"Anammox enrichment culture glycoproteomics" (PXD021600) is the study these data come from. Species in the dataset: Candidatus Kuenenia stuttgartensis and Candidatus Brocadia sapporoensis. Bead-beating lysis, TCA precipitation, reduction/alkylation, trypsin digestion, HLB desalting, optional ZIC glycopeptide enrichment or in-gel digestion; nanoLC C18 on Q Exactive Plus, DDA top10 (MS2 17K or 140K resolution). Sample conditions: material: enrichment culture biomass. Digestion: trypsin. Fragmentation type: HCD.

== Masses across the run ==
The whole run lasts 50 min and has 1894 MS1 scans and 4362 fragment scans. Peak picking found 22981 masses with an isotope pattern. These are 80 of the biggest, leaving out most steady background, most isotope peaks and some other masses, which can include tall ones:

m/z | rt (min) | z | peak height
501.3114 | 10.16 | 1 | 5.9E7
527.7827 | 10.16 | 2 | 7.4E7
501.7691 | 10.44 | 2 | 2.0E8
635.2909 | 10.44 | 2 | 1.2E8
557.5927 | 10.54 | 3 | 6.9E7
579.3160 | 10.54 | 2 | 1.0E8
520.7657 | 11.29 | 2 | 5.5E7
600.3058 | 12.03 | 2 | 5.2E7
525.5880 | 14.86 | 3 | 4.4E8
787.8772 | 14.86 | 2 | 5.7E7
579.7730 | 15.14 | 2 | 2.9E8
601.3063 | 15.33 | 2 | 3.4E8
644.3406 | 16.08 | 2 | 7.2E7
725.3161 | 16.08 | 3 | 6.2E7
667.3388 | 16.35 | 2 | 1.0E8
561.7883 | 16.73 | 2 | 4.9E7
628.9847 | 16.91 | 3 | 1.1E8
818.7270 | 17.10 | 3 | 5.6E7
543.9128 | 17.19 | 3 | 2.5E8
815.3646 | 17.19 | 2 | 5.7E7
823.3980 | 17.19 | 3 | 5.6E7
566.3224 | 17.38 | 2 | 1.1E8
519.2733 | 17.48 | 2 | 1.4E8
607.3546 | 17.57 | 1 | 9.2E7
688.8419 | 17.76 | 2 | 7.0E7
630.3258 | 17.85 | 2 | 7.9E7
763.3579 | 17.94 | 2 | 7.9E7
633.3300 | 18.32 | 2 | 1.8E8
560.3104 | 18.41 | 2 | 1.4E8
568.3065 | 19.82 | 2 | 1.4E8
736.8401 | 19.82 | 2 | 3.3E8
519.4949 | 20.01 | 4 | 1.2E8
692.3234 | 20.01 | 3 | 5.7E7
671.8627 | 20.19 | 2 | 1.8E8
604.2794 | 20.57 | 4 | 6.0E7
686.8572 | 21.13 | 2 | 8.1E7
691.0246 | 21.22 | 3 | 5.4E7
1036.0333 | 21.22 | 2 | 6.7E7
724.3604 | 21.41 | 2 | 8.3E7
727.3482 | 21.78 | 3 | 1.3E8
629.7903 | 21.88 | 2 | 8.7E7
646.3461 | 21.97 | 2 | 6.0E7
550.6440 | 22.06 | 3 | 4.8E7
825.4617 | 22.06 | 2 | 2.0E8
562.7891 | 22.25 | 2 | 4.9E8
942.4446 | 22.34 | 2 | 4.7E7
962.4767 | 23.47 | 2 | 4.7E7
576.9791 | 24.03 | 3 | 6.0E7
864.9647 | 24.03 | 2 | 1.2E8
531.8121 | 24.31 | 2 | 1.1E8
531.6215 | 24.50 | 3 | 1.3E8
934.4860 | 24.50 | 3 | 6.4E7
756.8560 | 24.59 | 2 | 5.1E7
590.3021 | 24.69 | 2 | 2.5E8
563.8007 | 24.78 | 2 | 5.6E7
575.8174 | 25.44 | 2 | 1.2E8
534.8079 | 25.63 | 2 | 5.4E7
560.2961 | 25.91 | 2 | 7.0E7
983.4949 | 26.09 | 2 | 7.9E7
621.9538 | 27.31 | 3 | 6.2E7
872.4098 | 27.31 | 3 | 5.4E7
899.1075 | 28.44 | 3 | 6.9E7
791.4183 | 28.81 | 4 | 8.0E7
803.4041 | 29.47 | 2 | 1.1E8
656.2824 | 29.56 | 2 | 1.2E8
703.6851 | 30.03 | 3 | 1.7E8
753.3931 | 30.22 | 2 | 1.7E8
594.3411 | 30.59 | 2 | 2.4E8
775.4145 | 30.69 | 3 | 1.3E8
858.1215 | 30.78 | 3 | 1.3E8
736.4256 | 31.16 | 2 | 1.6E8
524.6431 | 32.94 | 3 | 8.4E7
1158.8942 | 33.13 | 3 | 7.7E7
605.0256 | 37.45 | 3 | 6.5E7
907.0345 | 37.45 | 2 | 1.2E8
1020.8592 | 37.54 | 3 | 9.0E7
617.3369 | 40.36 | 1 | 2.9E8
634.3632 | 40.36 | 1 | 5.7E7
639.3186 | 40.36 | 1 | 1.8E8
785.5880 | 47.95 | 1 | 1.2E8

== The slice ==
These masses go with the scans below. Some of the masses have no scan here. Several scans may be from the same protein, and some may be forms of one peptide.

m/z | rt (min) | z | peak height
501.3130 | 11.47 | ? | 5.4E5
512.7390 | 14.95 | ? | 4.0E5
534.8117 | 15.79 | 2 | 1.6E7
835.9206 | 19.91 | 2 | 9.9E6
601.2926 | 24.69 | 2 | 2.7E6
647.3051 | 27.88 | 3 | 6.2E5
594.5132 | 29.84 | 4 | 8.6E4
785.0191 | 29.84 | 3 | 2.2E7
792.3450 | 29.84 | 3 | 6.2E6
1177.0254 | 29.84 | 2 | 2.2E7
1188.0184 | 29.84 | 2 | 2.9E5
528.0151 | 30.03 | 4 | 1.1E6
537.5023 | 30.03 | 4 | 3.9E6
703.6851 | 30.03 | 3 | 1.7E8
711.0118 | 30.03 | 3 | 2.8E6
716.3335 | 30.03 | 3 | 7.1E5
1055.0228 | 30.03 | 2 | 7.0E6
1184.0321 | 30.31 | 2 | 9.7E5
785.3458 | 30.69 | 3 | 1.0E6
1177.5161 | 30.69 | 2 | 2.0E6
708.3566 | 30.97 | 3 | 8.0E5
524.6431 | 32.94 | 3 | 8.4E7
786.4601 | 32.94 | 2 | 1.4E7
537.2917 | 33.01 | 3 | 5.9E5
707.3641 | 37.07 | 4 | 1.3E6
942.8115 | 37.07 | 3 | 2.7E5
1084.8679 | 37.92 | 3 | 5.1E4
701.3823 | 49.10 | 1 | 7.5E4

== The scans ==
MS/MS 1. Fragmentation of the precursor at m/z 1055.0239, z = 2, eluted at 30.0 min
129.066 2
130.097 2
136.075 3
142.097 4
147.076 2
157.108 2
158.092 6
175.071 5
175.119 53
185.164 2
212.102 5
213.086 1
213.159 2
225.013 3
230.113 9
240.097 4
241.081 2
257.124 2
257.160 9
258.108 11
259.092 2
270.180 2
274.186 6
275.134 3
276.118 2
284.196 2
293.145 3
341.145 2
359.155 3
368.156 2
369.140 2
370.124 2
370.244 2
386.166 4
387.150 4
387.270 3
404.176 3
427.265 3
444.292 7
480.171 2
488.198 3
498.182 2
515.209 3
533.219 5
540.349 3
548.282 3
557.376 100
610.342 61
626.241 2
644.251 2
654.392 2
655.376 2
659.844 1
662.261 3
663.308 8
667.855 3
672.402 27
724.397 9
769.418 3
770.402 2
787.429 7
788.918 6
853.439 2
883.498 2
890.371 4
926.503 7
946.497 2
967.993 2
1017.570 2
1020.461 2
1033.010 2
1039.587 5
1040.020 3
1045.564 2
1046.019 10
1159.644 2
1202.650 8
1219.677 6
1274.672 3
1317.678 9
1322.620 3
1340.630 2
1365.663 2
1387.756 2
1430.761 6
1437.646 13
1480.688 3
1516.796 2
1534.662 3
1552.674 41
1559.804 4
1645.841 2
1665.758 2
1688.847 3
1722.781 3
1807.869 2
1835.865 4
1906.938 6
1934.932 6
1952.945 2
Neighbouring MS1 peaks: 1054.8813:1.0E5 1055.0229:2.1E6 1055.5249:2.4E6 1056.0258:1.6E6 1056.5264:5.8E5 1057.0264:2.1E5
Annotated peaks:
| m/z | ion |
|---|---|
| 175.119 | y(1) +R |
| 274.186 | y(2) +V |
| 387.270 | y(3) +L |
| 444.292 | y(4) +G |
| 557.376 | y(5) +L |
| 672.402 | y(6) +D |
| 787.429 | y(7) +D |
| 1219.677 | y(10) +YLR |
| 610.342 | y(10)^2 |
| 667.855 | y(11)^2 +D |
| 724.397 | y(12)^2 +L |
| 788.918 | y(13)^2 +E |
| 853.439 | y(14)^2 +E |
| 967.993 | y(16)^2 +TQ |
| 175.071 | b(2) +SS |
| 276.118 | b(3) +T |
| 404.176 | b(4) +Q |
| 533.219 | b(5) +E |
| 662.261 | b(6) +E |
| 890.371 | b(8) +LD |
| 1322.620 | b(11) +YLR |
| 1437.646 | b(12) +D |
| 1552.674 | b(13) +D |
| 1665.758 | b(14) +L |
| 1722.781 | b(15) +G |
| 1835.865 | b(16) +L |
| 1934.932 | b(17) +V |
| 157.108 | y(1)-H2O |
| 158.092 | y(1)-NH3 |
| 257.160 | y(2)-NH3 |
| 370.244 | y(3)-NH3 |
| 427.265 | y(4)-NH3 |
| 540.349 | y(5)-NH3 |
| 654.392 | y(6)-H2O |
| 655.376 | y(6)-NH3 |
| 769.418 | y(7)-H2O |
| 770.402 | y(7)-NH3 |
| 926.503 | y(8)-NH3 |
| 1039.587 | y(9)-NH3 |
| 1202.650 | y(10)-NH3 |
| 1317.678 | y(11)-NH3 |
| 1430.761 | y(12)-NH3 |
| 1559.804 | y(13)-NH3 |
| 1688.847 | y(14)-NH3 |
| 258.108 | b(3)-H2O |
| 386.166 | b(4)-H2O |
| 387.150 | b(4)-NH3 |
| 515.209 | b(5)-H2O |
| 644.251 | b(6)-H2O |
| 1534.662 | b(13)-H2O |
| 147.076 | a(2) |
| 1807.869 | a(16) |
| 1906.938 | a(17) |
| 1046.019 | precursor-H2O^2 |
| 185.164 | internal LV-CO |
| 212.102 | internal TQ-H2O |
| 213.159 | internal LV |
| 230.113 | internal TQ |
| 241.081 | internal EE-H2O |
| 259.092 | internal EE |
| 270.180 | internal GLV |
| 284.196 | internal LGL |
| 341.145 | internal TQE-H2O |
| 359.155 | internal TQE |
| 488.198 | internal TQEE |
| 548.282 | internal DYLR |
| 136.075 | imm(Y) |
Assignment: SSTQEELDYLRDDLGLVR
Posterior probability: 99%
Source protein: Hydrazine synthase subunit beta (kuste2859, Q1Q0T4, Kuenenia stuttgartiensis)

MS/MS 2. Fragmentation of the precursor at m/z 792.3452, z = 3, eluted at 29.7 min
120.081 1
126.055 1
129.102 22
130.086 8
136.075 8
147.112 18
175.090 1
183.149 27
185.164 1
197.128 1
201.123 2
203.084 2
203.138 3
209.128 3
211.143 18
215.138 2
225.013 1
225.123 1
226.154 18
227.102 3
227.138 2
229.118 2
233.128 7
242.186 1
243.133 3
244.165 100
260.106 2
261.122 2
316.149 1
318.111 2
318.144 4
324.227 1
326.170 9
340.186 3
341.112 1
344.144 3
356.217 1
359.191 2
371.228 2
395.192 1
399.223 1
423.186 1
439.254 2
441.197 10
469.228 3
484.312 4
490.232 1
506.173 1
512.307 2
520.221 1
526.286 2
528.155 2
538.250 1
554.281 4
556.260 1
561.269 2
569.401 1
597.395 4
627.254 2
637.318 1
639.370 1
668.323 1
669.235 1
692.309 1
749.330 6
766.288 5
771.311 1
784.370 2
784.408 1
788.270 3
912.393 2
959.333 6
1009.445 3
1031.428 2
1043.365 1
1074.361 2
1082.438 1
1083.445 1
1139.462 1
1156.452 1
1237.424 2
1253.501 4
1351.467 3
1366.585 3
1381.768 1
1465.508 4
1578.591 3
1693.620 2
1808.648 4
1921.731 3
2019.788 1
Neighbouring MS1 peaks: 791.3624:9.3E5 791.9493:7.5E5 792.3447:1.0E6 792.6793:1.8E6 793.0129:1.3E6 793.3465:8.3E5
Annotated peaks:
| m/z | ion |
|---|---|
| 147.112 | y(1) +K |
| 244.165 | y(2) +P |
| 359.191 | y(3) +D |
| 490.232 | y(4) +M |
| 561.269 | y(5) +A |
| 692.309 | y(6) +M |
| 749.330 | y(7) +G |
| 912.393 | y(8) +Y |
| 1009.445 | y(9) +P |
| 211.143 | b(2) +LP |
| 324.227 | b(3) +L |
| 439.254 | b(4) +D |
| 554.281 | b(5) +D |
| 1366.585 | b(12) |
| 129.102 | y(1)-H2O |
| 130.086 | y(1)-NH3 |
| 226.154 | y(2)-H2O |
| 227.138 | y(2)-NH3 |
| 183.149 | a(2) |
| 526.286 | a(5) |
| 175.090 | internal MA-CO |
| 201.123 | internal LD-CO |
| 203.084 | internal MA |
| 229.118 | internal LD |
| 233.128 | internal PY-CO |
| 260.106 | internal GMA |
| 261.122 | internal PY |
| 318.111 | internal AMD |
| 318.144 | internal PYG |
| 326.170 | internal PLD |
| 344.144 | internal LDD |
| 441.197 | internal PLDD |
| 520.221 | internal PYGMA |
| 668.323 | internal PLDDLN |
| 136.075 | imm(Y) |
Assignment: LPLDDLNNYDGNPYGMAMDPK + a sodium ion in place of a proton (+21.982 Da) (site open)
Posterior probability: 90%
Source protein: Hydrazine synthase subunit beta (kuste2859, Q1Q0T4, Kuenenia stuttgartiensis)

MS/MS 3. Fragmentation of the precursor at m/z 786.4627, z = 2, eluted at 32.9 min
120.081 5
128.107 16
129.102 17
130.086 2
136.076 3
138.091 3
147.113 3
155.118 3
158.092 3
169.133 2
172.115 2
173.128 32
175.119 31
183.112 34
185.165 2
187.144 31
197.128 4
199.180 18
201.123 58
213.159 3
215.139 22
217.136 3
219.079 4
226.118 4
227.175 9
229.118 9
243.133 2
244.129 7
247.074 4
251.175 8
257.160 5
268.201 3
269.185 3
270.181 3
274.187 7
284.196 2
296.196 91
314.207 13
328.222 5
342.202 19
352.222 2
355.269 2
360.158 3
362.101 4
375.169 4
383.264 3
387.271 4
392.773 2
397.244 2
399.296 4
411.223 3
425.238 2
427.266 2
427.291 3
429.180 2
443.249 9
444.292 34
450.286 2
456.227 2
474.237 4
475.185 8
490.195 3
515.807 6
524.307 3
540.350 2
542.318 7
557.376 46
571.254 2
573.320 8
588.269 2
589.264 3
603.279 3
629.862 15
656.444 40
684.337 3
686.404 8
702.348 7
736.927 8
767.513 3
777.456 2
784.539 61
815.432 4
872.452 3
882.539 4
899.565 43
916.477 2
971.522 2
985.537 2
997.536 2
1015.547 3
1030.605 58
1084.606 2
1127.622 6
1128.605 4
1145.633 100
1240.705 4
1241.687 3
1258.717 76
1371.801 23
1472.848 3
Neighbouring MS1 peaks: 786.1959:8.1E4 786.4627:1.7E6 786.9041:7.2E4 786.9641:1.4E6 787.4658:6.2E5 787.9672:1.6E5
Annotated peaks:
| m/z | ion |
|---|---|
| 175.119 | y(1) +R |
| 274.187 | y(2) +V |
| 387.271 | y(3) +L |
| 444.292 | y(4) +G |
| 557.376 | y(5) +L |
| 656.444 | y(6) +V |
| 784.539 | y(7) +K |
| 392.773 | y(7)^2 |
| 899.565 | y(8) +D |
| 450.286 | y(8)^2 |
| 1030.605 | y(9) +M |
| 515.807 | y(9)^2 |
| 1145.633 | y(10) +D |
| 573.320 | y(10)^2 |
| 1258.717 | y(11) +L |
| 629.862 | y(11)^2 |
| 1371.801 | y(12) +I |
| 686.404 | y(12)^2 |
| 1472.848 | y(13) +T |
| 736.927 | y(13)^2 |
| 201.123 | b(2) +VT |
| 314.207 | b(3) +I |
| 427.291 | b(4) +L |
| 542.318 | b(5) +D |
| 916.477 | b(8) +MDK |
| 1015.547 | b(9) +V |
| 158.092 | y(1)-NH3 |
| 257.160 | y(2)-NH3 |
| 427.266 | y(4)-NH3 |
| 540.350 | y(5)-NH3 |
| 767.513 | y(7)-NH3 |
| 882.539 | y(8)-NH3 |
| 1127.622 | y(10)-H2O |
| 1128.605 | y(10)-NH3 |
| 1240.705 | y(11)-H2O |
| 1241.687 | y(11)-NH3 |
| 183.112 | b(2)-H2O |
| 296.196 | b(3)-H2O |
| 524.307 | b(5)-H2O |
| 997.536 | b(9)-H2O |
| 173.128 | a(2) |
| 399.296 | a(4) |
| 777.456 | precursor-H2O^2 |
| 185.165 | internal VL-CO |
| 187.144 | internal TI-CO |
| 197.128 | internal TI-H2O |
| 199.180 | internal IL-CO |
| 213.159 | internal VL |
| 215.139 | internal TI |
| 219.079 | internal DM-CO |
| 227.175 | internal IL |
| 229.118 | internal LD |
| 244.129 | internal DK |
| 247.074 | internal DM |
| 270.181 | internal VLG |
| 284.196 | internal LGL |
| 328.222 | internal TIL |
| 342.202 | internal ILD |
| 360.158 | internal LDM |
| 362.101 | internal DMD |
| 375.169 | internal MDK |
| 383.264 | internal VLGL |
| 443.249 | internal TILD |
| 474.237 | internal MDKV |
| 475.185 | internal LDMD |
| 490.195 | internal DMDK |
Assignment: VTILDMDKVLGLVR
Posterior probability: 99%
Source protein: Hydrazine synthase subunit beta (kuste2859, Q1Q0T4, Kuenenia stuttgartiensis)

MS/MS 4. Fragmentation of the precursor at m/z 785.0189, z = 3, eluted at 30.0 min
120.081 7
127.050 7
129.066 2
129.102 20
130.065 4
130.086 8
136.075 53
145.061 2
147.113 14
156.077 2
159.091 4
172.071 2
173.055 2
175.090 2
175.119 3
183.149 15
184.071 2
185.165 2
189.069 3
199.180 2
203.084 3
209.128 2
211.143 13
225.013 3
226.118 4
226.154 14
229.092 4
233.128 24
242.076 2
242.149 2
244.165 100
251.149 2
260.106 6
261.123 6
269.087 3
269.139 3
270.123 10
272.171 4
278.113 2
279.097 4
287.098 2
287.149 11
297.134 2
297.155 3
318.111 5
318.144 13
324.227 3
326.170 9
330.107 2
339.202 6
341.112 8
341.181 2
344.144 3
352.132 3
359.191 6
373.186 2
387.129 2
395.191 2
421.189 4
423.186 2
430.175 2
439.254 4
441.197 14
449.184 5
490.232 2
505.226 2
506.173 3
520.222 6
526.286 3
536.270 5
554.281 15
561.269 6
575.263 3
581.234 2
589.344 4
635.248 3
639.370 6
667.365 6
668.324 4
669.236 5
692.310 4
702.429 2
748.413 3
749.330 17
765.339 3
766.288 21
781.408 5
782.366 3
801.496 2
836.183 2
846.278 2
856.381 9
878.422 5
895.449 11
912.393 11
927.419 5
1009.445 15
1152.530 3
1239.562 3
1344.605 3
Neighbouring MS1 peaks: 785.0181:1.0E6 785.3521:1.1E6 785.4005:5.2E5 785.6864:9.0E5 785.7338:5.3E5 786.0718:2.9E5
Compared with scan 2, the neutral mass is about 21.98 Da lighter. Recurring here: that scan's y(2), y(3), y(4), y(5), y(6), y(7), y(8) and y(9). Shifted by that mass: scan 2's b(12) to 1344.605.
Annotated peaks:
| m/z | ion |
|---|---|
| 147.113 | y(1) +K |
| 244.165 | y(2) +P |
| 359.191 | y(3) +D |
| 490.232 | y(4) +M |
| 561.269 | y(5) +A |
| 692.310 | y(6) +M |
| 749.330 | y(7) +G |
| 912.393 | y(8) +Y |
| 1009.445 | y(9) +P |
| 505.226 | y(9)^2 |
| 211.143 | b(2) +LP |
| 324.227 | b(3) +L |
| 439.254 | b(4) +D |
| 554.281 | b(5) +D |
| 667.365 | b(6) +L |
| 781.408 | b(7) +N |
| 895.449 | b(8) +N |
| 1344.605 | b(12) |
| 129.102 | y(1)-H2O |
| 130.086 | y(1)-NH3 |
| 226.154 | y(2)-H2O |
| 341.181 | y(3)-H2O |
| 536.270 | b(5)-H2O |
| 878.422 | b(8)-NH3 |
| 183.149 | a(2) |
| 526.286 | a(5) |
| 639.370 | a(6) |
| 145.061 | internal DG-CO |
| 172.071 | internal GN |
| 173.055 | internal DG |
| 175.090 | internal MA-CO |
| 189.069 | internal GM |
| 203.084 | internal MA |
| 229.092 | internal NN |
| 233.128 | internal PY-CO |
| 260.106 | internal GMA |
| 261.123 | internal PY |
| 278.113 | internal NY |
| 279.097 | internal YD |
| 287.098 | internal DGN |
| 318.111 | internal AMD |
| 318.144 | internal PYG |
| 326.170 | internal PLD |
| 344.144 | internal LDD |
| 352.132 | internal YGM |
| 441.197 | internal PLDD |
| 449.184 | internal PYGM |
| 520.222 | internal PYGMA |
| 668.324 | internal PLDDLN |
| 136.075 | imm(Y) |
Assignment: LPLDDLNNYDGNPYGMAMDPK
Posterior probability: 99%
Source protein: Hydrazine synthase subunit beta (kuste2859, Q1Q0T4, Kuenenia stuttgartiensis)

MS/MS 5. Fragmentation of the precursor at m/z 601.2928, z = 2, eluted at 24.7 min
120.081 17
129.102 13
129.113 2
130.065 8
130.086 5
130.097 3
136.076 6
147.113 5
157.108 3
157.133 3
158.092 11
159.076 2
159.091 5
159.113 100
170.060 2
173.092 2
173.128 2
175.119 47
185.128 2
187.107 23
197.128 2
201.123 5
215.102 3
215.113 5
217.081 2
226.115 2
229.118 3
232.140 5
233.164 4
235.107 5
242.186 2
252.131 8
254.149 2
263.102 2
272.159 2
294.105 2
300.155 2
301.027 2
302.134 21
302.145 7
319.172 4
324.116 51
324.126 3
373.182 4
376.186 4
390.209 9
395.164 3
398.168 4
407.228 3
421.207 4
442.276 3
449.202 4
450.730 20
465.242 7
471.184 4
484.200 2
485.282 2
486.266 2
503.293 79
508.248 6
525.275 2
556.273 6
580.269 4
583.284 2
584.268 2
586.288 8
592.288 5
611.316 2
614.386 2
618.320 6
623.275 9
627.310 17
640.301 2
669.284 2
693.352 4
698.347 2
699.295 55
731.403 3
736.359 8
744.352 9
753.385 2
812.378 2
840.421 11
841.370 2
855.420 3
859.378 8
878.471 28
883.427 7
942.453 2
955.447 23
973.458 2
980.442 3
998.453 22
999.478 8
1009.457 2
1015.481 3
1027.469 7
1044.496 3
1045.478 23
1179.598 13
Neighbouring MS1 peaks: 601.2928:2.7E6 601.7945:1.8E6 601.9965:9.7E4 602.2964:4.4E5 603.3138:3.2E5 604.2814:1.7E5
Annotated peaks:
| m/z | ion |
|---|---|
| 175.119 | y(1) +R |
| 232.140 | y(2) +G |
| 319.172 | y(3) +S |
| 390.209 | y(4) +A |
| 503.293 | y(5) +I |
| 618.320 | y(6) +D |
| 731.403 | y(7) +I |
| 878.471 | y(8) +F |
| 1015.481 | y(9) +D(na) |
| 508.248 | y(9)^2 |
| 187.107 | b(2) +SV |
| 324.116 | b(3) +D(na) |
| 471.184 | b(4) +F |
| 584.268 | b(5) +I |
| 699.295 | b(6) +D |
| 812.378 | b(7) +I |
| 1027.469 | b(10) +ASG |
| 157.108 | y(1)-H2O |
| 158.092 | y(1)-NH3 |
| 215.113 | y(2)-NH3 |
| 302.145 | y(3)-NH3 |
| 373.182 | y(4)-NH3 |
| 485.282 | y(5)-H2O |
| 486.266 | y(5)-NH3 |
| 998.453 | y(9)-NH3 |
| 1009.457 | b(10)-H2O |
| 159.113 | a(2) |
| 556.273 | a(5) |
| 999.478 | a(10) |
| 592.288 | precursor-H2O^2 |
| 157.133 | internal IA-CO |
| 159.076 | internal AS |
| 185.128 | internal IA |
| 201.123 | internal ID-CO |
| 229.118 | internal ID |
| 254.149 | internal IAS-H2O |
| 272.159 | internal IAS |
| 300.155 | internal DIA |
| 376.186 | internal FID |
| 398.168 | internal D(na)FI |
| 120.081 | imm(F) |
| 129.113 | imm(R) |
Assignment: SVDFIDIASGR plus a sodium ion in place of a proton (+21.982 Da), site not determined
Posterior probability: 90%
Source protein: Hydrazine synthase subunit beta (kuste2859, Q1Q0T4, Kuenenia stuttgartiensis)

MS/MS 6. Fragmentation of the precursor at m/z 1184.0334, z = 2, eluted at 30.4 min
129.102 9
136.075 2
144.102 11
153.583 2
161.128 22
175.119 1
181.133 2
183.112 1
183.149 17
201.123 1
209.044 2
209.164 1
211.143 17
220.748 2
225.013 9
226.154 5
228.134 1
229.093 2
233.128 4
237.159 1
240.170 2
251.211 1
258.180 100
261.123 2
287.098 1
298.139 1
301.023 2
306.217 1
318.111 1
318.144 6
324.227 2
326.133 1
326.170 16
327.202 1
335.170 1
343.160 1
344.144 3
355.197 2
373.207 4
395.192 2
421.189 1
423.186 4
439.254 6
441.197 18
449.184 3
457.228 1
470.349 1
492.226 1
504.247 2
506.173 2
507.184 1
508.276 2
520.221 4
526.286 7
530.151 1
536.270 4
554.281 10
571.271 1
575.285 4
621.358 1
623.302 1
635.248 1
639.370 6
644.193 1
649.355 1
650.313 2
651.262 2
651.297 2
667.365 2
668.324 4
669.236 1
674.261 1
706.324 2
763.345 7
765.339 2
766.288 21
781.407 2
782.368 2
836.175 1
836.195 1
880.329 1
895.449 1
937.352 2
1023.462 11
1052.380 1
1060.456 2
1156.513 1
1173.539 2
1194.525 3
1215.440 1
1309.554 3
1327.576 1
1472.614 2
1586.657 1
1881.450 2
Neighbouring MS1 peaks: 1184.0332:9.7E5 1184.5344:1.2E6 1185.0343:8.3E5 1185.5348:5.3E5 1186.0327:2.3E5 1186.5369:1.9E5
Annotated peaks: nothing assigned
Assignment: no confident match

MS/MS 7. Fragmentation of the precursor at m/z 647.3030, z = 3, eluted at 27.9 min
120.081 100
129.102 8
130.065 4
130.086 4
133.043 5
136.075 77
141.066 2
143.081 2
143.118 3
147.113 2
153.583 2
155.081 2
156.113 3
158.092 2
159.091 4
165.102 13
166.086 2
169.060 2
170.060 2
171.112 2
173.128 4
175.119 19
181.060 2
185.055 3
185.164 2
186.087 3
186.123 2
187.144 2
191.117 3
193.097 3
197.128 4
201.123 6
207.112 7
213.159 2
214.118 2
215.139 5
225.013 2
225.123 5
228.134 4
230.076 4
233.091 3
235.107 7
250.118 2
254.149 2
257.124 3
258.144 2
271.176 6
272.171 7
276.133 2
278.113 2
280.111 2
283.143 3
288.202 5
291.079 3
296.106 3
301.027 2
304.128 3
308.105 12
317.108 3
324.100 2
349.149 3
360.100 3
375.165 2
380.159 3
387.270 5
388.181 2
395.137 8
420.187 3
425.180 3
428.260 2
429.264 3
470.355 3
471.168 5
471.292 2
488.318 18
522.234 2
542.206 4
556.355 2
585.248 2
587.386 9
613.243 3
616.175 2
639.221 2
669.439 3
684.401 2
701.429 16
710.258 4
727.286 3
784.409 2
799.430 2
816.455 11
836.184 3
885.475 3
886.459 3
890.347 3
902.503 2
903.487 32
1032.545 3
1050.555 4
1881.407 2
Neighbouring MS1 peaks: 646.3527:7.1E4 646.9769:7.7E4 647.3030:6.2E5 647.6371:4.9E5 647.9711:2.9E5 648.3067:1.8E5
Annotated peaks:
| m/z | ion |
|---|---|
| 175.119 | y(1) +R |
| 288.202 | y(2) +I |
| 387.270 | y(3) +V |
| 488.318 | y(4) +T |
| 587.386 | y(5) +V |
| 701.429 | y(6) +N |
| 816.455 | y(7) +N(deam) |
| 903.487 | y(8) +S |
| 1050.555 | y(9) +F |
| 308.105 | b(2) +FC(cam) |
| 471.168 | b(3) +Y |
| 542.206 | b(4) +A |
| 613.243 | b(5) +A |
| 727.286 | b(6) +N |
| 890.347 | b(7) +Y |
| 158.092 | y(1)-NH3 |
| 271.176 | y(2)-NH3 |
| 471.292 | y(4)-NH3 |
| 684.401 | y(6)-NH3 |
| 799.430 | y(7)-NH3 |
| 885.475 | y(8)-H2O |
| 886.459 | y(8)-NH3 |
| 1032.545 | y(9)-H2O |
| 710.258 | b(6)-NH3 |
| 280.111 | a(2) |
| 585.248 | a(5) |
| 143.081 | internal AA |
| 173.128 | internal VT-CO |
| 185.164 | internal VI-CO |
| 186.087 | internal AN |
| 186.123 | internal NV-CO |
| 201.123 | internal VT |
| 207.112 | internal YA-CO |
| 213.159 | internal VI |
| 214.118 | internal NV |
| 230.076 | internal N(deam)N |
| 235.107 | internal YA |
| 250.118 | internal NY-CO |
| 257.124 | internal AAN |
| 278.113 | internal NY |
| 296.106 | internal C(cam)Y-CO |
| 317.108 | internal SN(deam)N |
| 324.100 | internal C(cam)Y |
| 349.149 | internal ANY |
| 395.137 | internal C(cam)YA |
| 420.187 | internal YAAN |
| 425.180 | internal NYF |
| 120.081 | imm(F) |
| 133.043 | imm(C(cam)) |
| 136.075 | imm(Y) |
Assignment: FC(cam)YAANYFSN(deam)NVTVIR
Posterior probability: 99%
Source protein: Hydrazine synthase subunit beta (kuste2859, Q1Q0T4, Kuenenia stuttgartiensis)

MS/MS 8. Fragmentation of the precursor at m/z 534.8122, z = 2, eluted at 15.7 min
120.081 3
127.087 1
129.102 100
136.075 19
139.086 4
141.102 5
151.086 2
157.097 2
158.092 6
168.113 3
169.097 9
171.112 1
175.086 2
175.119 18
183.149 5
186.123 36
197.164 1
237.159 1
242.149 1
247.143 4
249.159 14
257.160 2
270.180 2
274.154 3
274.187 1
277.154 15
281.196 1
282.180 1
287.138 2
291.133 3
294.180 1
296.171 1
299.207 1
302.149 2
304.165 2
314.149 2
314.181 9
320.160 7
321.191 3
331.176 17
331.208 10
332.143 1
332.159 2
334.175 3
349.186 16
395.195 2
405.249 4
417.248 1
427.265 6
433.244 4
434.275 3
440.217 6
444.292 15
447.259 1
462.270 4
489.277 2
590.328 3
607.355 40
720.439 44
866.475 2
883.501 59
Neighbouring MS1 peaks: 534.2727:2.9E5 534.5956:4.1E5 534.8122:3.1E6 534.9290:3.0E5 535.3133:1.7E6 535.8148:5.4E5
Annotated peaks:
| m/z | ion |
|---|---|
| 175.119 | y(1) +R |
| 274.187 | y(2) +V |
| 331.208 | y(3) +G |
| 444.292 | y(4) +I |
| 607.355 | y(5) +Y |
| 720.439 | y(6) +L |
| 883.501 | y(7) +Y |
| 186.123 | b(2) +GK |
| 349.186 | b(3) +Y |
| 462.270 | b(4) +L |
| 158.092 | y(1)-NH3 |
| 257.160 | y(2)-NH3 |
| 314.181 | y(3)-NH3 |
| 427.265 | y(4)-NH3 |
| 590.328 | y(5)-NH3 |
| 866.475 | y(7)-NH3 |
| 168.113 | b(2)-H2O |
| 169.097 | b(2)-NH3 |
| 331.176 | b(3)-H2O |
| 332.159 | b(3)-NH3 |
| 304.165 | b(5)-H2O^2 |
| 321.191 | a(3) |
| 434.275 | a(4) |
| 129.102 | internal GV-CO |
| 157.097 | internal GV |
| 171.112 | internal IG |
| 249.159 | internal YL-CO |
| 270.180 | internal IGV |
| 277.154 | internal YL |
| 334.175 | internal YIG |
| 405.249 | internal KYL |
| 433.244 | internal YIGV |
| 440.217 | internal YLY |
| 447.259 | internal LYIG |
| 136.075 | imm(Y) |
Assignment: GKYLYIGVR
Posterior probability: 99%
Source protein: Hydrazine synthase subunit beta (kuste2859, Q1Q0T4, Kuenenia stuttgartiensis)

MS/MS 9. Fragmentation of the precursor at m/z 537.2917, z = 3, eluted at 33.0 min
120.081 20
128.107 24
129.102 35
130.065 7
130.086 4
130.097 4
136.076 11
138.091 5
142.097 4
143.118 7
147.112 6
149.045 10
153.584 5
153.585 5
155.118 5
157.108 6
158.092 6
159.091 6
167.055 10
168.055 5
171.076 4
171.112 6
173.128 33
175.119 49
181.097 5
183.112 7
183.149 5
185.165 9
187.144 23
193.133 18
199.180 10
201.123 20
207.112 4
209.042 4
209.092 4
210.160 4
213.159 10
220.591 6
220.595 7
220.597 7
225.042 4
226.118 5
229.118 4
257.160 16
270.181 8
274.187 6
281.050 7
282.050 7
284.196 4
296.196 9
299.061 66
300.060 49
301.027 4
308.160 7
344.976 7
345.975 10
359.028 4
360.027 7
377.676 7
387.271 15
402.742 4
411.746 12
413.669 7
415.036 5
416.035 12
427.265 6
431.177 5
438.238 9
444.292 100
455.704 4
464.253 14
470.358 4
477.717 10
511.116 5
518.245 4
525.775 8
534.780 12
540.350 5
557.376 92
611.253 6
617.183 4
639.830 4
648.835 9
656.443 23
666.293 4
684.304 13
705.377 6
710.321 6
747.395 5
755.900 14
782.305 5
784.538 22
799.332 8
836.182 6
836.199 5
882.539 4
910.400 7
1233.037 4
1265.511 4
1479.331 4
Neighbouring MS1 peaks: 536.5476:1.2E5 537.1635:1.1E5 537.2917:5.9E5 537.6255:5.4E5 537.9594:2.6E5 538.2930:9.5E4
Against scan 3, this peptide measures about 37.94 Da heavier. The peaks in common include that scan's b(2), y(1), y(2), y(3), y(4), y(5), y(6) and y(7). Moved by the same mass, divided by the ion's charge: that scan's y(9)^2 to 534.780, y(11)^2 to 648.835, y(12)^2 to 705.377, y(13)^2 to 755.900.
Annotated peaks:
| m/z | ion |
|---|---|
| 175.119 | y(1) +R |
| 274.187 | y(2) +V |
| 387.271 | y(3) +L |
| 444.292 | y(4) +G |
| 557.376 | y(5) +L |
| 656.443 | y(6) +V |
| 784.538 | y(7) +K |
| 534.780 | y(9)^2 +MD(ca) |
| 648.835 | y(11)^2 +LD |
| 705.377 | y(12)^2 +I |
| 755.900 | y(13)^2 +T |
| 201.123 | b(2) +VT |
| 477.717 | b(8)^2 |
| 157.108 | y(1)-H2O |
| 158.092 | y(1)-NH3 |
| 257.160 | y(2)-NH3 |
| 427.265 | y(4)-NH3 |
| 540.350 | y(5)-NH3 |
| 525.775 | y(9)-H2O^2 |
| 639.830 | y(11)-H2O^2 |
| 183.112 | b(2)-H2O |
| 296.196 | b(3)-H2O |
| 518.245 | b(9)-H2O^2 |
| 173.128 | a(2) |
| 143.118 | internal LG-CO |
| 171.112 | internal LG |
| 185.165 | internal VL-CO |
| 213.159 | internal VL |
| 229.118 | internal LD |
| 270.181 | internal VLG |
| 284.196 | internal LGL |
Assignment: VTILDMDKVLGLVR and a calcium ion in place of two protons (+37.947 Da), position not fixed by the fragments
Posterior probability: 90%
Source protein: Hydrazine synthase subunit beta (kuste2859, Q1Q0T4, Kuenenia stuttgartiensis)

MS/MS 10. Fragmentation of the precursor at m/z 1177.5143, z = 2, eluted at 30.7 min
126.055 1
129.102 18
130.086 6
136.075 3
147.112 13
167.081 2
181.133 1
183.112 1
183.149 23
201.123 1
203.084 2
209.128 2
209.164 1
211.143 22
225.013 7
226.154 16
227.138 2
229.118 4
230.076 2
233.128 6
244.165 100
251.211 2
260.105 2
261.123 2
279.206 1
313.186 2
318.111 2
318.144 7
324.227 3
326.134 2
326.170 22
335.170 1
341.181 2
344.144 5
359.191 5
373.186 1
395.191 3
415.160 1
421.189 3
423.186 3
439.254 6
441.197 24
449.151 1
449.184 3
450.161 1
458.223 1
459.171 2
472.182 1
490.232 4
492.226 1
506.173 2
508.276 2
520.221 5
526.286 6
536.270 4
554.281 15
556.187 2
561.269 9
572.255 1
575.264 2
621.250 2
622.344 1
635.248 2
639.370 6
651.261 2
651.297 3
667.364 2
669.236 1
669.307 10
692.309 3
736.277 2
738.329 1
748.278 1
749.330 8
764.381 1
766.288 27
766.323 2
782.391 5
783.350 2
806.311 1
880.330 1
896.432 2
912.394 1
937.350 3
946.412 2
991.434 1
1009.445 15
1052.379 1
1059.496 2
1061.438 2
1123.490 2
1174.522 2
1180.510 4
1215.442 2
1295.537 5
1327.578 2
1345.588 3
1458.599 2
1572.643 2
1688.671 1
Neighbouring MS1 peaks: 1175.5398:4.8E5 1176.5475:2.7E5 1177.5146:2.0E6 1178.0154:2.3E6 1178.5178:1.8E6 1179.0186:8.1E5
Compared with scan 4, the neutral mass is about 0.98 Da heavier. Shared peaks include that scan's y(2), y(3), y(4), y(5), y(6), y(7), y(8) and y(9). Moved by the same mass: scan 4's b(7) to 782.391, b(8) to 896.432, b(12) to 1345.588.
Annotated peaks:
| m/z | ion |
|---|---|
| 147.112 | y(1) +K |
| 244.165 | y(2) +P |
| 359.191 | y(3) +D |
| 490.232 | y(4) +M |
| 561.269 | y(5) +A |
| 692.309 | y(6) +M |
| 749.330 | y(7) +G |
| 912.394 | y(8) +Y |
| 1009.445 | y(9) +P |
| 1123.490 | y(10) +N |
| 1180.510 | y(11) +G |
| 1295.537 | y(12) +D |
| 1458.599 | y(13) +Y |
| 1572.643 | y(14) +N |
| 211.143 | b(2) +LP |
| 324.227 | b(3) +L |
| 439.254 | b(4) +D |
| 554.281 | b(5) +D |
| 667.364 | b(6) +L |
| 782.391 | b(7) +N(deam) |
| 896.432 | b(8) +N |
| 1059.496 | b(9) +Y |
| 1174.522 | b(10) +D |
| 1345.588 | b(12) +GN |
| 129.102 | y(1)-H2O |
| 130.086 | y(1)-NH3 |
| 226.154 | y(2)-H2O |
| 227.138 | y(2)-NH3 |
| 341.181 | y(3)-H2O |
| 991.434 | y(9)-H2O |
| 536.270 | b(5)-H2O |
| 764.381 | b(7)-H2O |
| 1327.578 | b(12)-H2O |
| 183.149 | a(2) |
| 526.286 | a(5) |
| 639.370 | a(6) |
| 201.123 | internal LD-CO |
| 203.084 | internal MA |
| 229.118 | internal LD |
| 230.076 | internal N(deam)N |
| 233.128 | internal PY-CO |
| 260.105 | internal GMA |
| 261.123 | internal PY |
| 318.111 | internal AMD |
| 318.144 | internal PYG |
| 326.170 | internal PLD |
| 344.144 | internal LDD |
| 415.160 | internal AMDP |
| 441.197 | internal PLDD |
| 449.151 | internal MAMD |
| 449.184 | internal PYGM |
| 450.161 | internal NYDG |
| 459.171 | internal DDLN(deam) |
| 520.221 | internal PYGMA |
| 651.261 | internal PYGMAM |
| 669.307 | internal PLDDLN(deam) |
| 136.075 | imm(Y) |
Assignment: LPLDDLN(deam)NYDGNPYGMAMDPK
Posterior probability: 99%
Source protein: Hydrazine synthase subunit beta (kuste2859, Q1Q0T4, Kuenenia stuttgartiensis)

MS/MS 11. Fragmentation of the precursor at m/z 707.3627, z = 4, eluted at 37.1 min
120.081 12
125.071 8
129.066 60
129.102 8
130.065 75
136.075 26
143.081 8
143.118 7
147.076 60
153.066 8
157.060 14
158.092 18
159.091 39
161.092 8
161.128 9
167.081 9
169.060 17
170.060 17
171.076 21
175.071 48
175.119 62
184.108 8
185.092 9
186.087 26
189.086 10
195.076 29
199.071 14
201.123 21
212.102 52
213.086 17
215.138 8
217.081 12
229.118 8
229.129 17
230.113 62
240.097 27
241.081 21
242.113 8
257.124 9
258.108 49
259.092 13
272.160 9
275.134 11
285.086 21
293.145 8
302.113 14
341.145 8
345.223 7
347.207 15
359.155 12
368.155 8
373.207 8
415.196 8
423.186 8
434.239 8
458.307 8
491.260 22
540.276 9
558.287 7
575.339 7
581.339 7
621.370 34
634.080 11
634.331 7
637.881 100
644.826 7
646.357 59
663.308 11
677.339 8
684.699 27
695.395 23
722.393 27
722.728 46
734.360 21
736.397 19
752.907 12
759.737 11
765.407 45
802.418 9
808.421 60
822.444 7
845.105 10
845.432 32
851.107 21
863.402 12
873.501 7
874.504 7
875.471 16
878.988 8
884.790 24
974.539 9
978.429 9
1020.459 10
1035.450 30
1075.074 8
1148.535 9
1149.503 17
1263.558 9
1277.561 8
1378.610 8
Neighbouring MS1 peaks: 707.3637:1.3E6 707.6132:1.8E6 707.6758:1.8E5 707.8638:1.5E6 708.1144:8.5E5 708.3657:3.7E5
Annotated peaks:
| m/z | ion |
|---|---|
| 175.119 | y(1) +R |
| 345.223 | y(3) +VA |
| 458.307 | y(4) +L |
| 621.370 | y(5) +Y |
| 736.397 | y(6) +D |
| 581.339 | y(10)^2 |
| 637.881 | y(11)^2 +L |
| 695.395 | y(12)^2 +D |
| 752.907 | y(13)^2 +D |
| 646.357 | y(16)^3 +YLR |
| 684.699 | y(17)^3 +D |
| 722.393 | y(18)^3 +L |
| 765.407 | y(19)^3 +E |
| 808.421 | y(20)^3 +E |
| 851.107 | y(21)^3 +Q |
| 175.071 | b(2) +SS |
| 158.092 | y(1)-NH3 |
| 229.129 | y(2)-NH3 |
| 875.471 | y(7)-NH3 |
| 974.539 | y(8)-NH3 |
| 822.444 | y(14)-NH3^2 |
| 878.988 | y(15)-NH3^2 |
| 157.060 | b(2)-H2O |
| 258.108 | b(3)-H2O |
| 147.076 | a(2) |
| 161.092 | internal ST-CO |
| 171.076 | internal ST-H2O |
| 189.086 | internal ST |
| 201.123 | internal LD-CO |
| 212.102 | internal TQ-H2O |
| 229.118 | internal LD |
| 230.113 | internal TQ |
| 241.081 | internal EE-H2O |
| 259.092 | internal EE |
| 341.145 | internal TQE-H2O |
| 359.155 | internal TQE |
| 136.075 | imm(Y) |
| 722.728 | y(18)^3 13C |
Assignment: SSTQEELDYLRDDLGLVRDYLVAR
Posterior probability: 99%
Source protein: Hydrazine synthase subunit beta (kuste2859, Q1Q0T4, Kuenenia stuttgartiensis)

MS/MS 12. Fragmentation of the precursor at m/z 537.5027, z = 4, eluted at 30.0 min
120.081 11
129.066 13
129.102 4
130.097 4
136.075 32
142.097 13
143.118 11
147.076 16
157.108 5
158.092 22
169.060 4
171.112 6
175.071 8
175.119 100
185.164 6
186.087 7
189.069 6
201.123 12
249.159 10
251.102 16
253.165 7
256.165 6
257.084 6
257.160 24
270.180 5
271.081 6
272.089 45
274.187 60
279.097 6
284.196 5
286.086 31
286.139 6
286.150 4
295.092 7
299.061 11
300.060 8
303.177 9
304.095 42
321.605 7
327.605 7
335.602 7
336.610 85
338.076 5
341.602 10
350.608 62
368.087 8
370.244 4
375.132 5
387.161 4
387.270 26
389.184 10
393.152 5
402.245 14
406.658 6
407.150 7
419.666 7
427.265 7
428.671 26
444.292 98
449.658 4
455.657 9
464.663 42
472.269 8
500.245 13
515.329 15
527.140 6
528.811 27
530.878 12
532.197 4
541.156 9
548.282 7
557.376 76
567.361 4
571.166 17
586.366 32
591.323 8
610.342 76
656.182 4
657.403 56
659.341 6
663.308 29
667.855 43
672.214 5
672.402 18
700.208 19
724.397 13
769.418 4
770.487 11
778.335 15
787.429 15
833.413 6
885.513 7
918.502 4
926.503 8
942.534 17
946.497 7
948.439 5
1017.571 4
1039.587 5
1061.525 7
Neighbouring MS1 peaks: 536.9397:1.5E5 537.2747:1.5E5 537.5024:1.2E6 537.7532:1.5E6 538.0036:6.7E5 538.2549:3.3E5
Against scan 1, the neutral mass is about 37.95 Da heavier. Recurring here: scan 1's y(3), y(4), y(5), y(6), y(7), y(10)^2, y(11)^2 and y(12)^2. Shifted by that mass: scan 1's b(5) to 571.166, b(6) to 700.208.
Annotated peaks:
| m/z | ion |
|---|---|
| 175.119 | y(1) +R |
| 274.187 | y(2) +V |
| 387.270 | y(3) +L |
| 444.292 | y(4) +G |
| 557.376 | y(5) +L |
| 672.402 | y(6) +D |
| 787.429 | y(7) +D |
| 472.269 | y(8)^2 +R |
| 528.811 | y(9)^2 +L |
| 610.342 | y(10)^2 +Y |
| 667.855 | y(11)^2 +D |
| 724.397 | y(12)^2 +L |
| 175.071 | b(2) +SS |
| 571.166 | b(5) +TQE(ca) |
| 700.208 | b(6) +E |
| 157.108 | y(1)-H2O |
| 158.092 | y(1)-NH3 |
| 257.160 | y(2)-NH3 |
| 370.244 | y(3)-NH3 |
| 427.265 | y(4)-NH3 |
| 769.418 | y(7)-H2O |
| 926.503 | y(8)-NH3 |
| 1039.587 | y(9)-NH3 |
| 659.341 | y(11)-NH3^2 |
| 147.076 | a(2) |
| 672.214 | a(6) |
| 143.118 | internal LG-CO |
| 171.112 | internal LG |
| 251.102 | internal DY-CO |
| 270.180 | internal GLV |
| 279.097 | internal DY |
| 284.196 | internal LGL |
| 286.139 | internal DLG |
| 387.161 | internal RDD |
| 500.245 | internal LRDD |
| 548.282 | internal DYLR |
| 136.075 | imm(Y) |
Assignment: SSTQEELDYLRDDLGLVR and a calcium ion in place of two protons (+37.947 Da), position not fixed by the fragments
Posterior probability: 90%
Source protein: Hydrazine synthase subunit beta (kuste2859, Q1Q0T4, Kuenenia stuttgartiensis)

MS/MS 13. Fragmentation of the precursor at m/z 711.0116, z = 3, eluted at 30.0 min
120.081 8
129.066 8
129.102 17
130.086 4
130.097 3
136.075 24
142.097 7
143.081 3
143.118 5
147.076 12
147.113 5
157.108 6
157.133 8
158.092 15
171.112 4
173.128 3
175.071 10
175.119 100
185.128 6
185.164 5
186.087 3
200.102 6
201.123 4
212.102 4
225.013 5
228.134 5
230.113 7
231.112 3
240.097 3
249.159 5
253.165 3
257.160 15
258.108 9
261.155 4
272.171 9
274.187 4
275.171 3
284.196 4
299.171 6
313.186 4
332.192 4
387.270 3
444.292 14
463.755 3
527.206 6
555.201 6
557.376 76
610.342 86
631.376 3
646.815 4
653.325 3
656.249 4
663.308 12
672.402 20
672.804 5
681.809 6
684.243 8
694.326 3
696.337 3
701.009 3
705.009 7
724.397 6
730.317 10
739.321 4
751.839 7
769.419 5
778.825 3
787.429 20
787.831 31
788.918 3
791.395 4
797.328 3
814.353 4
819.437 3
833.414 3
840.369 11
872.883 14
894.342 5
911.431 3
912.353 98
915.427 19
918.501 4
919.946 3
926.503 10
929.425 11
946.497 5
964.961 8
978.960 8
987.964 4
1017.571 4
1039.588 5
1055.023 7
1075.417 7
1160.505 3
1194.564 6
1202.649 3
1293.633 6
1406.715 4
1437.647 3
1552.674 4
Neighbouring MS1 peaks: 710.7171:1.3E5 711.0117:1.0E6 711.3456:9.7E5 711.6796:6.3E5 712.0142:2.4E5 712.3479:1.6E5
Compared with scan 1, this peptide measures about 21.98 Da heavier. Recurring here: that scan's y(3), y(4), y(5), y(6), y(7), y(10)^2, y(12)^2 and y(13)^2. Moved by the same mass: scan 1's b(5) to 555.201, b(6) to 684.243, b(8) to 912.353.
Annotated peaks:
| m/z | ion |
|---|---|
| 175.119 | y(1) +R |
| 274.187 | y(2) +V |
| 387.270 | y(3) +L |
| 444.292 | y(4) +G |
| 557.376 | y(5) +L |
| 672.402 | y(6) +D |
| 787.429 | y(7) +D |
| 610.342 | y(10)^2 +YLR |
| 724.397 | y(12)^2 +LD |
| 788.918 | y(13)^2 +E |
| 175.071 | b(2) +SS |
| 555.201 | b(5) +TQE(na) |
| 684.243 | b(6) +E |
| 797.328 | b(7) +L |
| 912.353 | b(8) +D |
| 1075.417 | b(9) +Y |
| 672.804 | b(11)^2 +LR |
| 730.317 | b(12)^2 +D |
| 787.831 | b(13)^2 +D |
| 872.883 | b(15)^2 +LG |
| 929.425 | b(16)^2 +L |
| 978.960 | b(17)^2 +V |
| 157.108 | y(1)-H2O |
| 158.092 | y(1)-NH3 |
| 257.160 | y(2)-NH3 |
| 769.419 | y(7)-H2O |
| 926.503 | y(8)-NH3 |
| 463.755 | y(8)-NH3^2 |
| 1039.588 | y(9)-NH3 |
| 1202.649 | y(10)-NH3 |
| 919.946 | y(15)-NH3^2 |
| 258.108 | b(3)-H2O |
| 894.342 | b(8)-H2O |
| 778.825 | b(13)-H2O^2 |
| 147.076 | a(2) |
| 527.206 | a(5) |
| 656.249 | a(6) |
| 705.009 | precursor-H2O^3 |
| 143.118 | internal LG-CO |
| 171.112 | internal LG |
| 212.102 | internal TQ-H2O |
| 230.113 | internal TQ |
| 284.196 | internal LGL |
| 136.075 | imm(Y) |
Assignment: SSTQEELDYLRDDLGLVR, carrying a sodium ion in place of a proton (+21.982 Da) at an undetermined site
Posterior probability: 90%
Source protein: Hydrazine synthase subunit beta (kuste2859, Q1Q0T4, Kuenenia stuttgartiensis)

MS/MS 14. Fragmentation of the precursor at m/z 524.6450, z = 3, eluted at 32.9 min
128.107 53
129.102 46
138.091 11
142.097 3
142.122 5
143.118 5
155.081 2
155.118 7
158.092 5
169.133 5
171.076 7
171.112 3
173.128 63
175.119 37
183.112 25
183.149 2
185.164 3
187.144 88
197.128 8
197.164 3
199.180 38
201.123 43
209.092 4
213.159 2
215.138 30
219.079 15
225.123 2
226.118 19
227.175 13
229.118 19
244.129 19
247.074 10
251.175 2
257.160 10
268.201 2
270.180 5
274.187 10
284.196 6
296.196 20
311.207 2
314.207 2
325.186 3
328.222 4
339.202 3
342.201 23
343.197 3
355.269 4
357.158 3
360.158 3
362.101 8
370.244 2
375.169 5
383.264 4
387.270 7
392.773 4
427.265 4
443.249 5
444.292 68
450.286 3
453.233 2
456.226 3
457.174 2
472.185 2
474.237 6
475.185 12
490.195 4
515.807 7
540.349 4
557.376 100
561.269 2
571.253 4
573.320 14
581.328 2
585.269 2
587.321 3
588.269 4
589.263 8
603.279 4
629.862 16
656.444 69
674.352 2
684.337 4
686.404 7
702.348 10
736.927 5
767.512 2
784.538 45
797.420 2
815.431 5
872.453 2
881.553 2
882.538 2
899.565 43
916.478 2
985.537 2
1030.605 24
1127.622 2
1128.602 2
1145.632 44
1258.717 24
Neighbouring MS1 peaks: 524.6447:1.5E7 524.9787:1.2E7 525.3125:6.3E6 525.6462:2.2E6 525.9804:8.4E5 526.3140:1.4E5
The same neutral mass as scan 3, in a different charge state and at about the same time. Shared peaks include that scan's y(9), y(9)^2, y(10), y(10)^2, y(11), y(11)^2, y(12)^2 and y(13)^2.
Annotated peaks:
| m/z | ion |
|---|---|
| 175.119 | y(1) +R |
| 274.187 | y(2) +V |
| 387.270 | y(3) +L |
| 444.292 | y(4) +G |
| 557.376 | y(5) +L |
| 656.444 | y(6) +V |
| 784.538 | y(7) +K |
| 392.773 | y(7)^2 |
| 899.565 | y(8) +D |
| 450.286 | y(8)^2 |
| 1030.605 | y(9) +M |
| 515.807 | y(9)^2 |
| 1145.632 | y(10) +D |
| 573.320 | y(10)^2 |
| 1258.717 | y(11) +L |
| 629.862 | y(11)^2 |
| 686.404 | y(12)^2 +I |
| 736.927 | y(13)^2 +T |
| 201.123 | b(2) +VT |
| 314.207 | b(3) +I |
| 916.478 | b(8) |
| 158.092 | y(1)-NH3 |
| 257.160 | y(2)-NH3 |
| 370.244 | y(3)-NH3 |
| 427.265 | y(4)-NH3 |
| 540.349 | y(5)-NH3 |
| 767.512 | y(7)-NH3 |
| 881.553 | y(8)-H2O |
| 882.538 | y(8)-NH3 |
| 1127.622 | y(10)-H2O |
| 1128.602 | y(10)-NH3 |
| 183.112 | b(2)-H2O |
| 296.196 | b(3)-H2O |
| 173.128 | a(2) |
| 143.118 | internal LG-CO |
| 171.112 | internal LG |
| 185.164 | internal VL-CO |
| 187.144 | internal TI-CO |
| 197.128 | internal TI-H2O |
| 199.180 | internal IL-CO |
| 213.159 | internal VL |
| 215.138 | internal TI |
| 219.079 | internal DM-CO |
| 227.175 | internal IL |
| 229.118 | internal LD |
| 244.129 | internal DK |
| 247.074 | internal DM |
| 270.180 | internal VLG |
| 284.196 | internal LGL |
| 328.222 | internal TIL |
| 342.201 | internal ILD |
| 343.197 | internal DKV |
| 360.158 | internal LDM |
| 362.101 | internal DMD |
| 375.169 | internal MDK |
| 383.264 | internal VLGL |
| 443.249 | internal TILD |
| 474.237 | internal MDKV |
| 475.185 | internal LDMD |
| 490.195 | internal DMDK |
Assignment: VTILDMDKVLGLVR
Posterior probability: 99%
Source protein: Hydrazine synthase subunit beta (kuste2859, Q1Q0T4, Kuenenia stuttgartiensis)

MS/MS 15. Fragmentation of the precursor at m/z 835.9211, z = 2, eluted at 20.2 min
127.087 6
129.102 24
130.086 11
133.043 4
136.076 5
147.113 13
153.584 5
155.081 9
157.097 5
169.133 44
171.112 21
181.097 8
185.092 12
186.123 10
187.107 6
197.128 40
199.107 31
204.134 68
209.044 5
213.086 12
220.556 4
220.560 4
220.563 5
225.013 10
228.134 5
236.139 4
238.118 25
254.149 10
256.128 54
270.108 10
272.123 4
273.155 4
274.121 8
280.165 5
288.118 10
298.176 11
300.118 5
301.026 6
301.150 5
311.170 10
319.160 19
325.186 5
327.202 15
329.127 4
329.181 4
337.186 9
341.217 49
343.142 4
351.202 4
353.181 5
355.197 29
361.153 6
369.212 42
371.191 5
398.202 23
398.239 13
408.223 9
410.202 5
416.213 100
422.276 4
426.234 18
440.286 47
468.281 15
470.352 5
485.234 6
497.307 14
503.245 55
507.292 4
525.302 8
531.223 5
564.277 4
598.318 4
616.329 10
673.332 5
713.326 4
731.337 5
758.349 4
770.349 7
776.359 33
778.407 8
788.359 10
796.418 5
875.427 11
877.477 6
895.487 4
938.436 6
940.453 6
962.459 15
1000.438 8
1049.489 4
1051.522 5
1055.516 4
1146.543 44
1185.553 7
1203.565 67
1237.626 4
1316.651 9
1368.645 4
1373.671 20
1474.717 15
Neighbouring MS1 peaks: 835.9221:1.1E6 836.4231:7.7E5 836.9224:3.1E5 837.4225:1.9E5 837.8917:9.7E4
Annotated peaks:
| m/z | ion |
|---|---|
| 147.113 | y(1) +K |
| 204.134 | y(2) +G |
| 319.160 | y(3) +D |
| 416.213 | y(4) +P |
| 503.245 | y(5) +S |
| 616.329 | y(6) +L |
| 776.359 | y(7) +C(cam) |
| 875.427 | y(8) +V |
| 962.459 | y(9) +S |
| 1049.489 | y(10) +S |
| 1146.543 | y(11) +P |
| 1203.565 | y(12) +G |
| 1316.651 | y(13) +L |
| 1373.671 | y(14) +G |
| 1474.717 | y(15) +T |
| 197.128 | b(2) +VP |
| 298.176 | b(3) +T |
| 355.197 | b(4) +G |
| 468.281 | b(5) +L |
| 525.302 | b(6) +G |
| 796.418 | b(9) +PSS |
| 895.487 | b(10) +V |
| 1055.516 | b(11) +C(cam) |
| 129.102 | y(1)-H2O |
| 130.086 | y(1)-NH3 |
| 186.123 | y(2)-H2O |
| 187.107 | y(2)-NH3 |
| 301.150 | y(3)-H2O |
| 398.202 | y(4)-H2O |
| 485.234 | y(5)-H2O |
| 598.318 | y(6)-H2O |
| 758.349 | y(7)-H2O |
| 1185.553 | y(12)-H2O |
| 280.165 | b(3)-H2O |
| 337.186 | b(4)-H2O |
| 507.292 | b(6)-H2O |
| 778.407 | b(9)-H2O |
| 877.477 | b(10)-H2O |
| 1237.626 | b(13)-H2O |
| 169.133 | a(2) |
| 327.202 | a(4) |
| 440.286 | a(5) |
| 497.307 | a(6) |
| 127.087 | internal GP-CO |
| 155.081 | internal GP |
| 157.097 | internal PS-CO |
| 171.112 | internal GL |
| 181.097 | internal PT-H2O |
| 185.092 | internal PS |
| 199.107 | internal PT |
| 213.086 | internal PD |
| 228.134 | internal GLG |
| 238.118 | internal PTG-H2O |
| 256.128 | internal PTG |
| 270.108 | internal PDG |
| 272.123 | internal PSS |
| 274.121 | internal C(cam)L |
| 300.118 | internal SPD |
| 325.186 | internal GLGP |
| 329.181 | internal TGLG |
| 343.142 | internal C(cam)LS-H2O |
| 361.153 | internal C(cam)LS |
| 369.212 | internal PTGL |
| 371.191 | internal PSSV |
| 426.234 | internal PTGLG |
| 531.223 | internal PSSVC(cam) |
| 133.043 | imm(C(cam)) |
Assignment: VPTGLGPSSVC(cam)LSPDGK
Posterior probability: 99%
Source protein: Hydrazine synthase subunit beta (kuste2859, Q1Q0T4, Kuenenia stuttgartiensis)

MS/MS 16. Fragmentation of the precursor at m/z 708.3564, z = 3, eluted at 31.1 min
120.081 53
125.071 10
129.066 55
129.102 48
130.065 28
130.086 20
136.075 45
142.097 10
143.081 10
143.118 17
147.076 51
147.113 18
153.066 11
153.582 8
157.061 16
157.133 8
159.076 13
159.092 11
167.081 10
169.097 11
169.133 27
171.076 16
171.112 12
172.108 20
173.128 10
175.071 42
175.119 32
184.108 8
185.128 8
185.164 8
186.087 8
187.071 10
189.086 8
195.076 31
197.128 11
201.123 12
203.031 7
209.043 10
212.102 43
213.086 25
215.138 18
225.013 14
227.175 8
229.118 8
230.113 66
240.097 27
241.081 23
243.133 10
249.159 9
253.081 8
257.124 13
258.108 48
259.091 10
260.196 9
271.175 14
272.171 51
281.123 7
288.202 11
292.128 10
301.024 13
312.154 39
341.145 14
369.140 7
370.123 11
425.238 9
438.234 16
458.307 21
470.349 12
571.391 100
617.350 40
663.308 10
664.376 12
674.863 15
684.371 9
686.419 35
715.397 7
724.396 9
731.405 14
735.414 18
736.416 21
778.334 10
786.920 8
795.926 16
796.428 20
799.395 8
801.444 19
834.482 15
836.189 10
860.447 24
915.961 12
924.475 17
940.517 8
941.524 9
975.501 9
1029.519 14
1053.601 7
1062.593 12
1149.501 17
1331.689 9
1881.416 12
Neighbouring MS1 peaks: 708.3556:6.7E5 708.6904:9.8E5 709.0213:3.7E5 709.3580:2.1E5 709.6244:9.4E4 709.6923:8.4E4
Against scan 1, the neutral mass is about 14.01 Da heavier. Recurring here: scan 1's b(2). Shifted by that mass: that scan's y(2) to 288.202, y(4) to 458.307, y(5) to 571.391, y(6) to 686.419, y(7) to 801.444.
Annotated peaks:
| m/z | ion |
|---|---|
| 288.202 | y(2) +VR(me) |
| 458.307 | y(4) +GL |
| 571.391 | y(5) +L |
| 686.419 | y(6) +D |
| 801.444 | y(7) +D |
| 617.350 | y(10)^2 +YLR |
| 674.863 | y(11)^2 +D |
| 731.405 | y(12)^2 +L |
| 795.926 | y(13)^2 +E |
| 860.447 | y(14)^2 +E |
| 924.475 | y(15)^2 +Q |
| 175.071 | b(2) +SS |
| 172.108 | y(1)-NH3 |
| 271.175 | y(2)-NH3 |
| 940.517 | y(8)-NH3 |
| 1053.601 | y(9)-NH3 |
| 1331.689 | y(11)-NH3 |
| 786.920 | y(13)-H2O^2 |
| 915.961 | y(15)-NH3^2 |
| 157.061 | b(2)-H2O |
| 258.108 | b(3)-H2O |
| 1149.501 | b(10)-NH3 |
| 147.076 | a(2) |
| 136.075 | imm(Y) |
| 796.428 | y(13)^2 13C |
| 941.524 | y(8)-NH3 13C |
Assignment: SSTQEELDYLRDDLGLVR(me)
Posterior probability: 80%
Source protein: Hydrazine synthase subunit beta (kuste2859, Q1Q0T4, Kuenenia stuttgartiensis), if the peptide is right

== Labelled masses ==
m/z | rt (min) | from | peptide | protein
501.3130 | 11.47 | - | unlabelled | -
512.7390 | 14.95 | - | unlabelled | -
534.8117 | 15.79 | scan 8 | GKYLYIGVR | kuste2859
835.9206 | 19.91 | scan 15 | VPTGLGPSSVC(cam)LSPDGK | kuste2859
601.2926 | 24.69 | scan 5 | SVDFIDIASGR and a sodium ion in place of a proton (+21.982 Da), position not fixed by the fragments | kuste2859
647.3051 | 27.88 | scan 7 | FC(cam)YAANYFSN(deam)NVTVIR | kuste2859
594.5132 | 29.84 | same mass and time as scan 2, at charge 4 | LPLDDLNNYDGNPYGMAMDPK with a sodium ion in place of a proton (+21.982 Da); the site is not settled | kuste2859
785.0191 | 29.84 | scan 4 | LPLDDLNNYDGNPYGMAMDPK | kuste2859
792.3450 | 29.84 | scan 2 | LPLDDLNNYDGNPYGMAMDPK, carrying a sodium ion in place of a proton (+21.982 Da) at an undetermined site | kuste2859
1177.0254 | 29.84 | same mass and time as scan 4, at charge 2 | LPLDDLNNYDGNPYGMAMDPK | kuste2859
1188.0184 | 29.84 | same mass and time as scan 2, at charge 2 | LPLDDLNNYDGNPYGMAMDPK plus a sodium ion in place of a proton (+21.982 Da), site not determined | kuste2859
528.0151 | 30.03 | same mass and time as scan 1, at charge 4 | SSTQEELDYLRDDLGLVR | kuste2859
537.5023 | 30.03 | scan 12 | SSTQEELDYLRDDLGLVR with a calcium ion in place of two protons (+37.947 Da); the site is not settled | kuste2859
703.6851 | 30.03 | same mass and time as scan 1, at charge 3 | SSTQEELDYLRDDLGLVR | kuste2859
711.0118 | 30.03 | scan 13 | SSTQEELDYLRDDLGLVR with a sodium ion in place of a proton (+21.982 Da); the site is not settled | kuste2859
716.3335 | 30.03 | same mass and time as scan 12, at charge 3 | SSTQEELDYLRDDLGLVR with a calcium ion in place of two protons (+37.947 Da); the site is not settled | kuste2859
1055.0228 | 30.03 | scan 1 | SSTQEELDYLRDDLGLVR | kuste2859
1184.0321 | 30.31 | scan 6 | unlabelled | -
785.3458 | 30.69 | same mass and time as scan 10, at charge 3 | LPLDDLN(deam)NYDGNPYGMAMDPK | kuste2859
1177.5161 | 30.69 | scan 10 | LPLDDLN(deam)NYDGNPYGMAMDPK | kuste2859
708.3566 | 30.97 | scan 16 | SSTQEELDYLRDDLGLVR(me) (uncertain) | kuste2859, if the peptide is right
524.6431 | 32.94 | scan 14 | VTILDMDKVLGLVR | kuste2859
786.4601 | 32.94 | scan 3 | VTILDMDKVLGLVR | kuste2859
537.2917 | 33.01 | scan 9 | VTILDMDKVLGLVR, carrying a calcium ion in place of two protons (+37.947 Da) at an undetermined site | kuste2859
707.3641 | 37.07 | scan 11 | SSTQEELDYLRDDLGLVRDYLVAR | kuste2859
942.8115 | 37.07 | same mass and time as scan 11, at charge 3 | SSTQEELDYLRDDLGLVRDYLVAR | kuste2859
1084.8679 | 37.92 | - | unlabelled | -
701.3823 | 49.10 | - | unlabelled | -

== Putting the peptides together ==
- Scans 1, 2, 3, 4, 5, 7, 8, 9, 10, 11, 12, 13, 14 and 15: 8 peptides of Hydrazine synthase subunit beta (kuste2859, Q1Q0T4, Kuenenia stuttgartiensis). These scans cover residues 203-213, 278-307 and 312-382 of its 386 residues. Scan 16 may belong here too.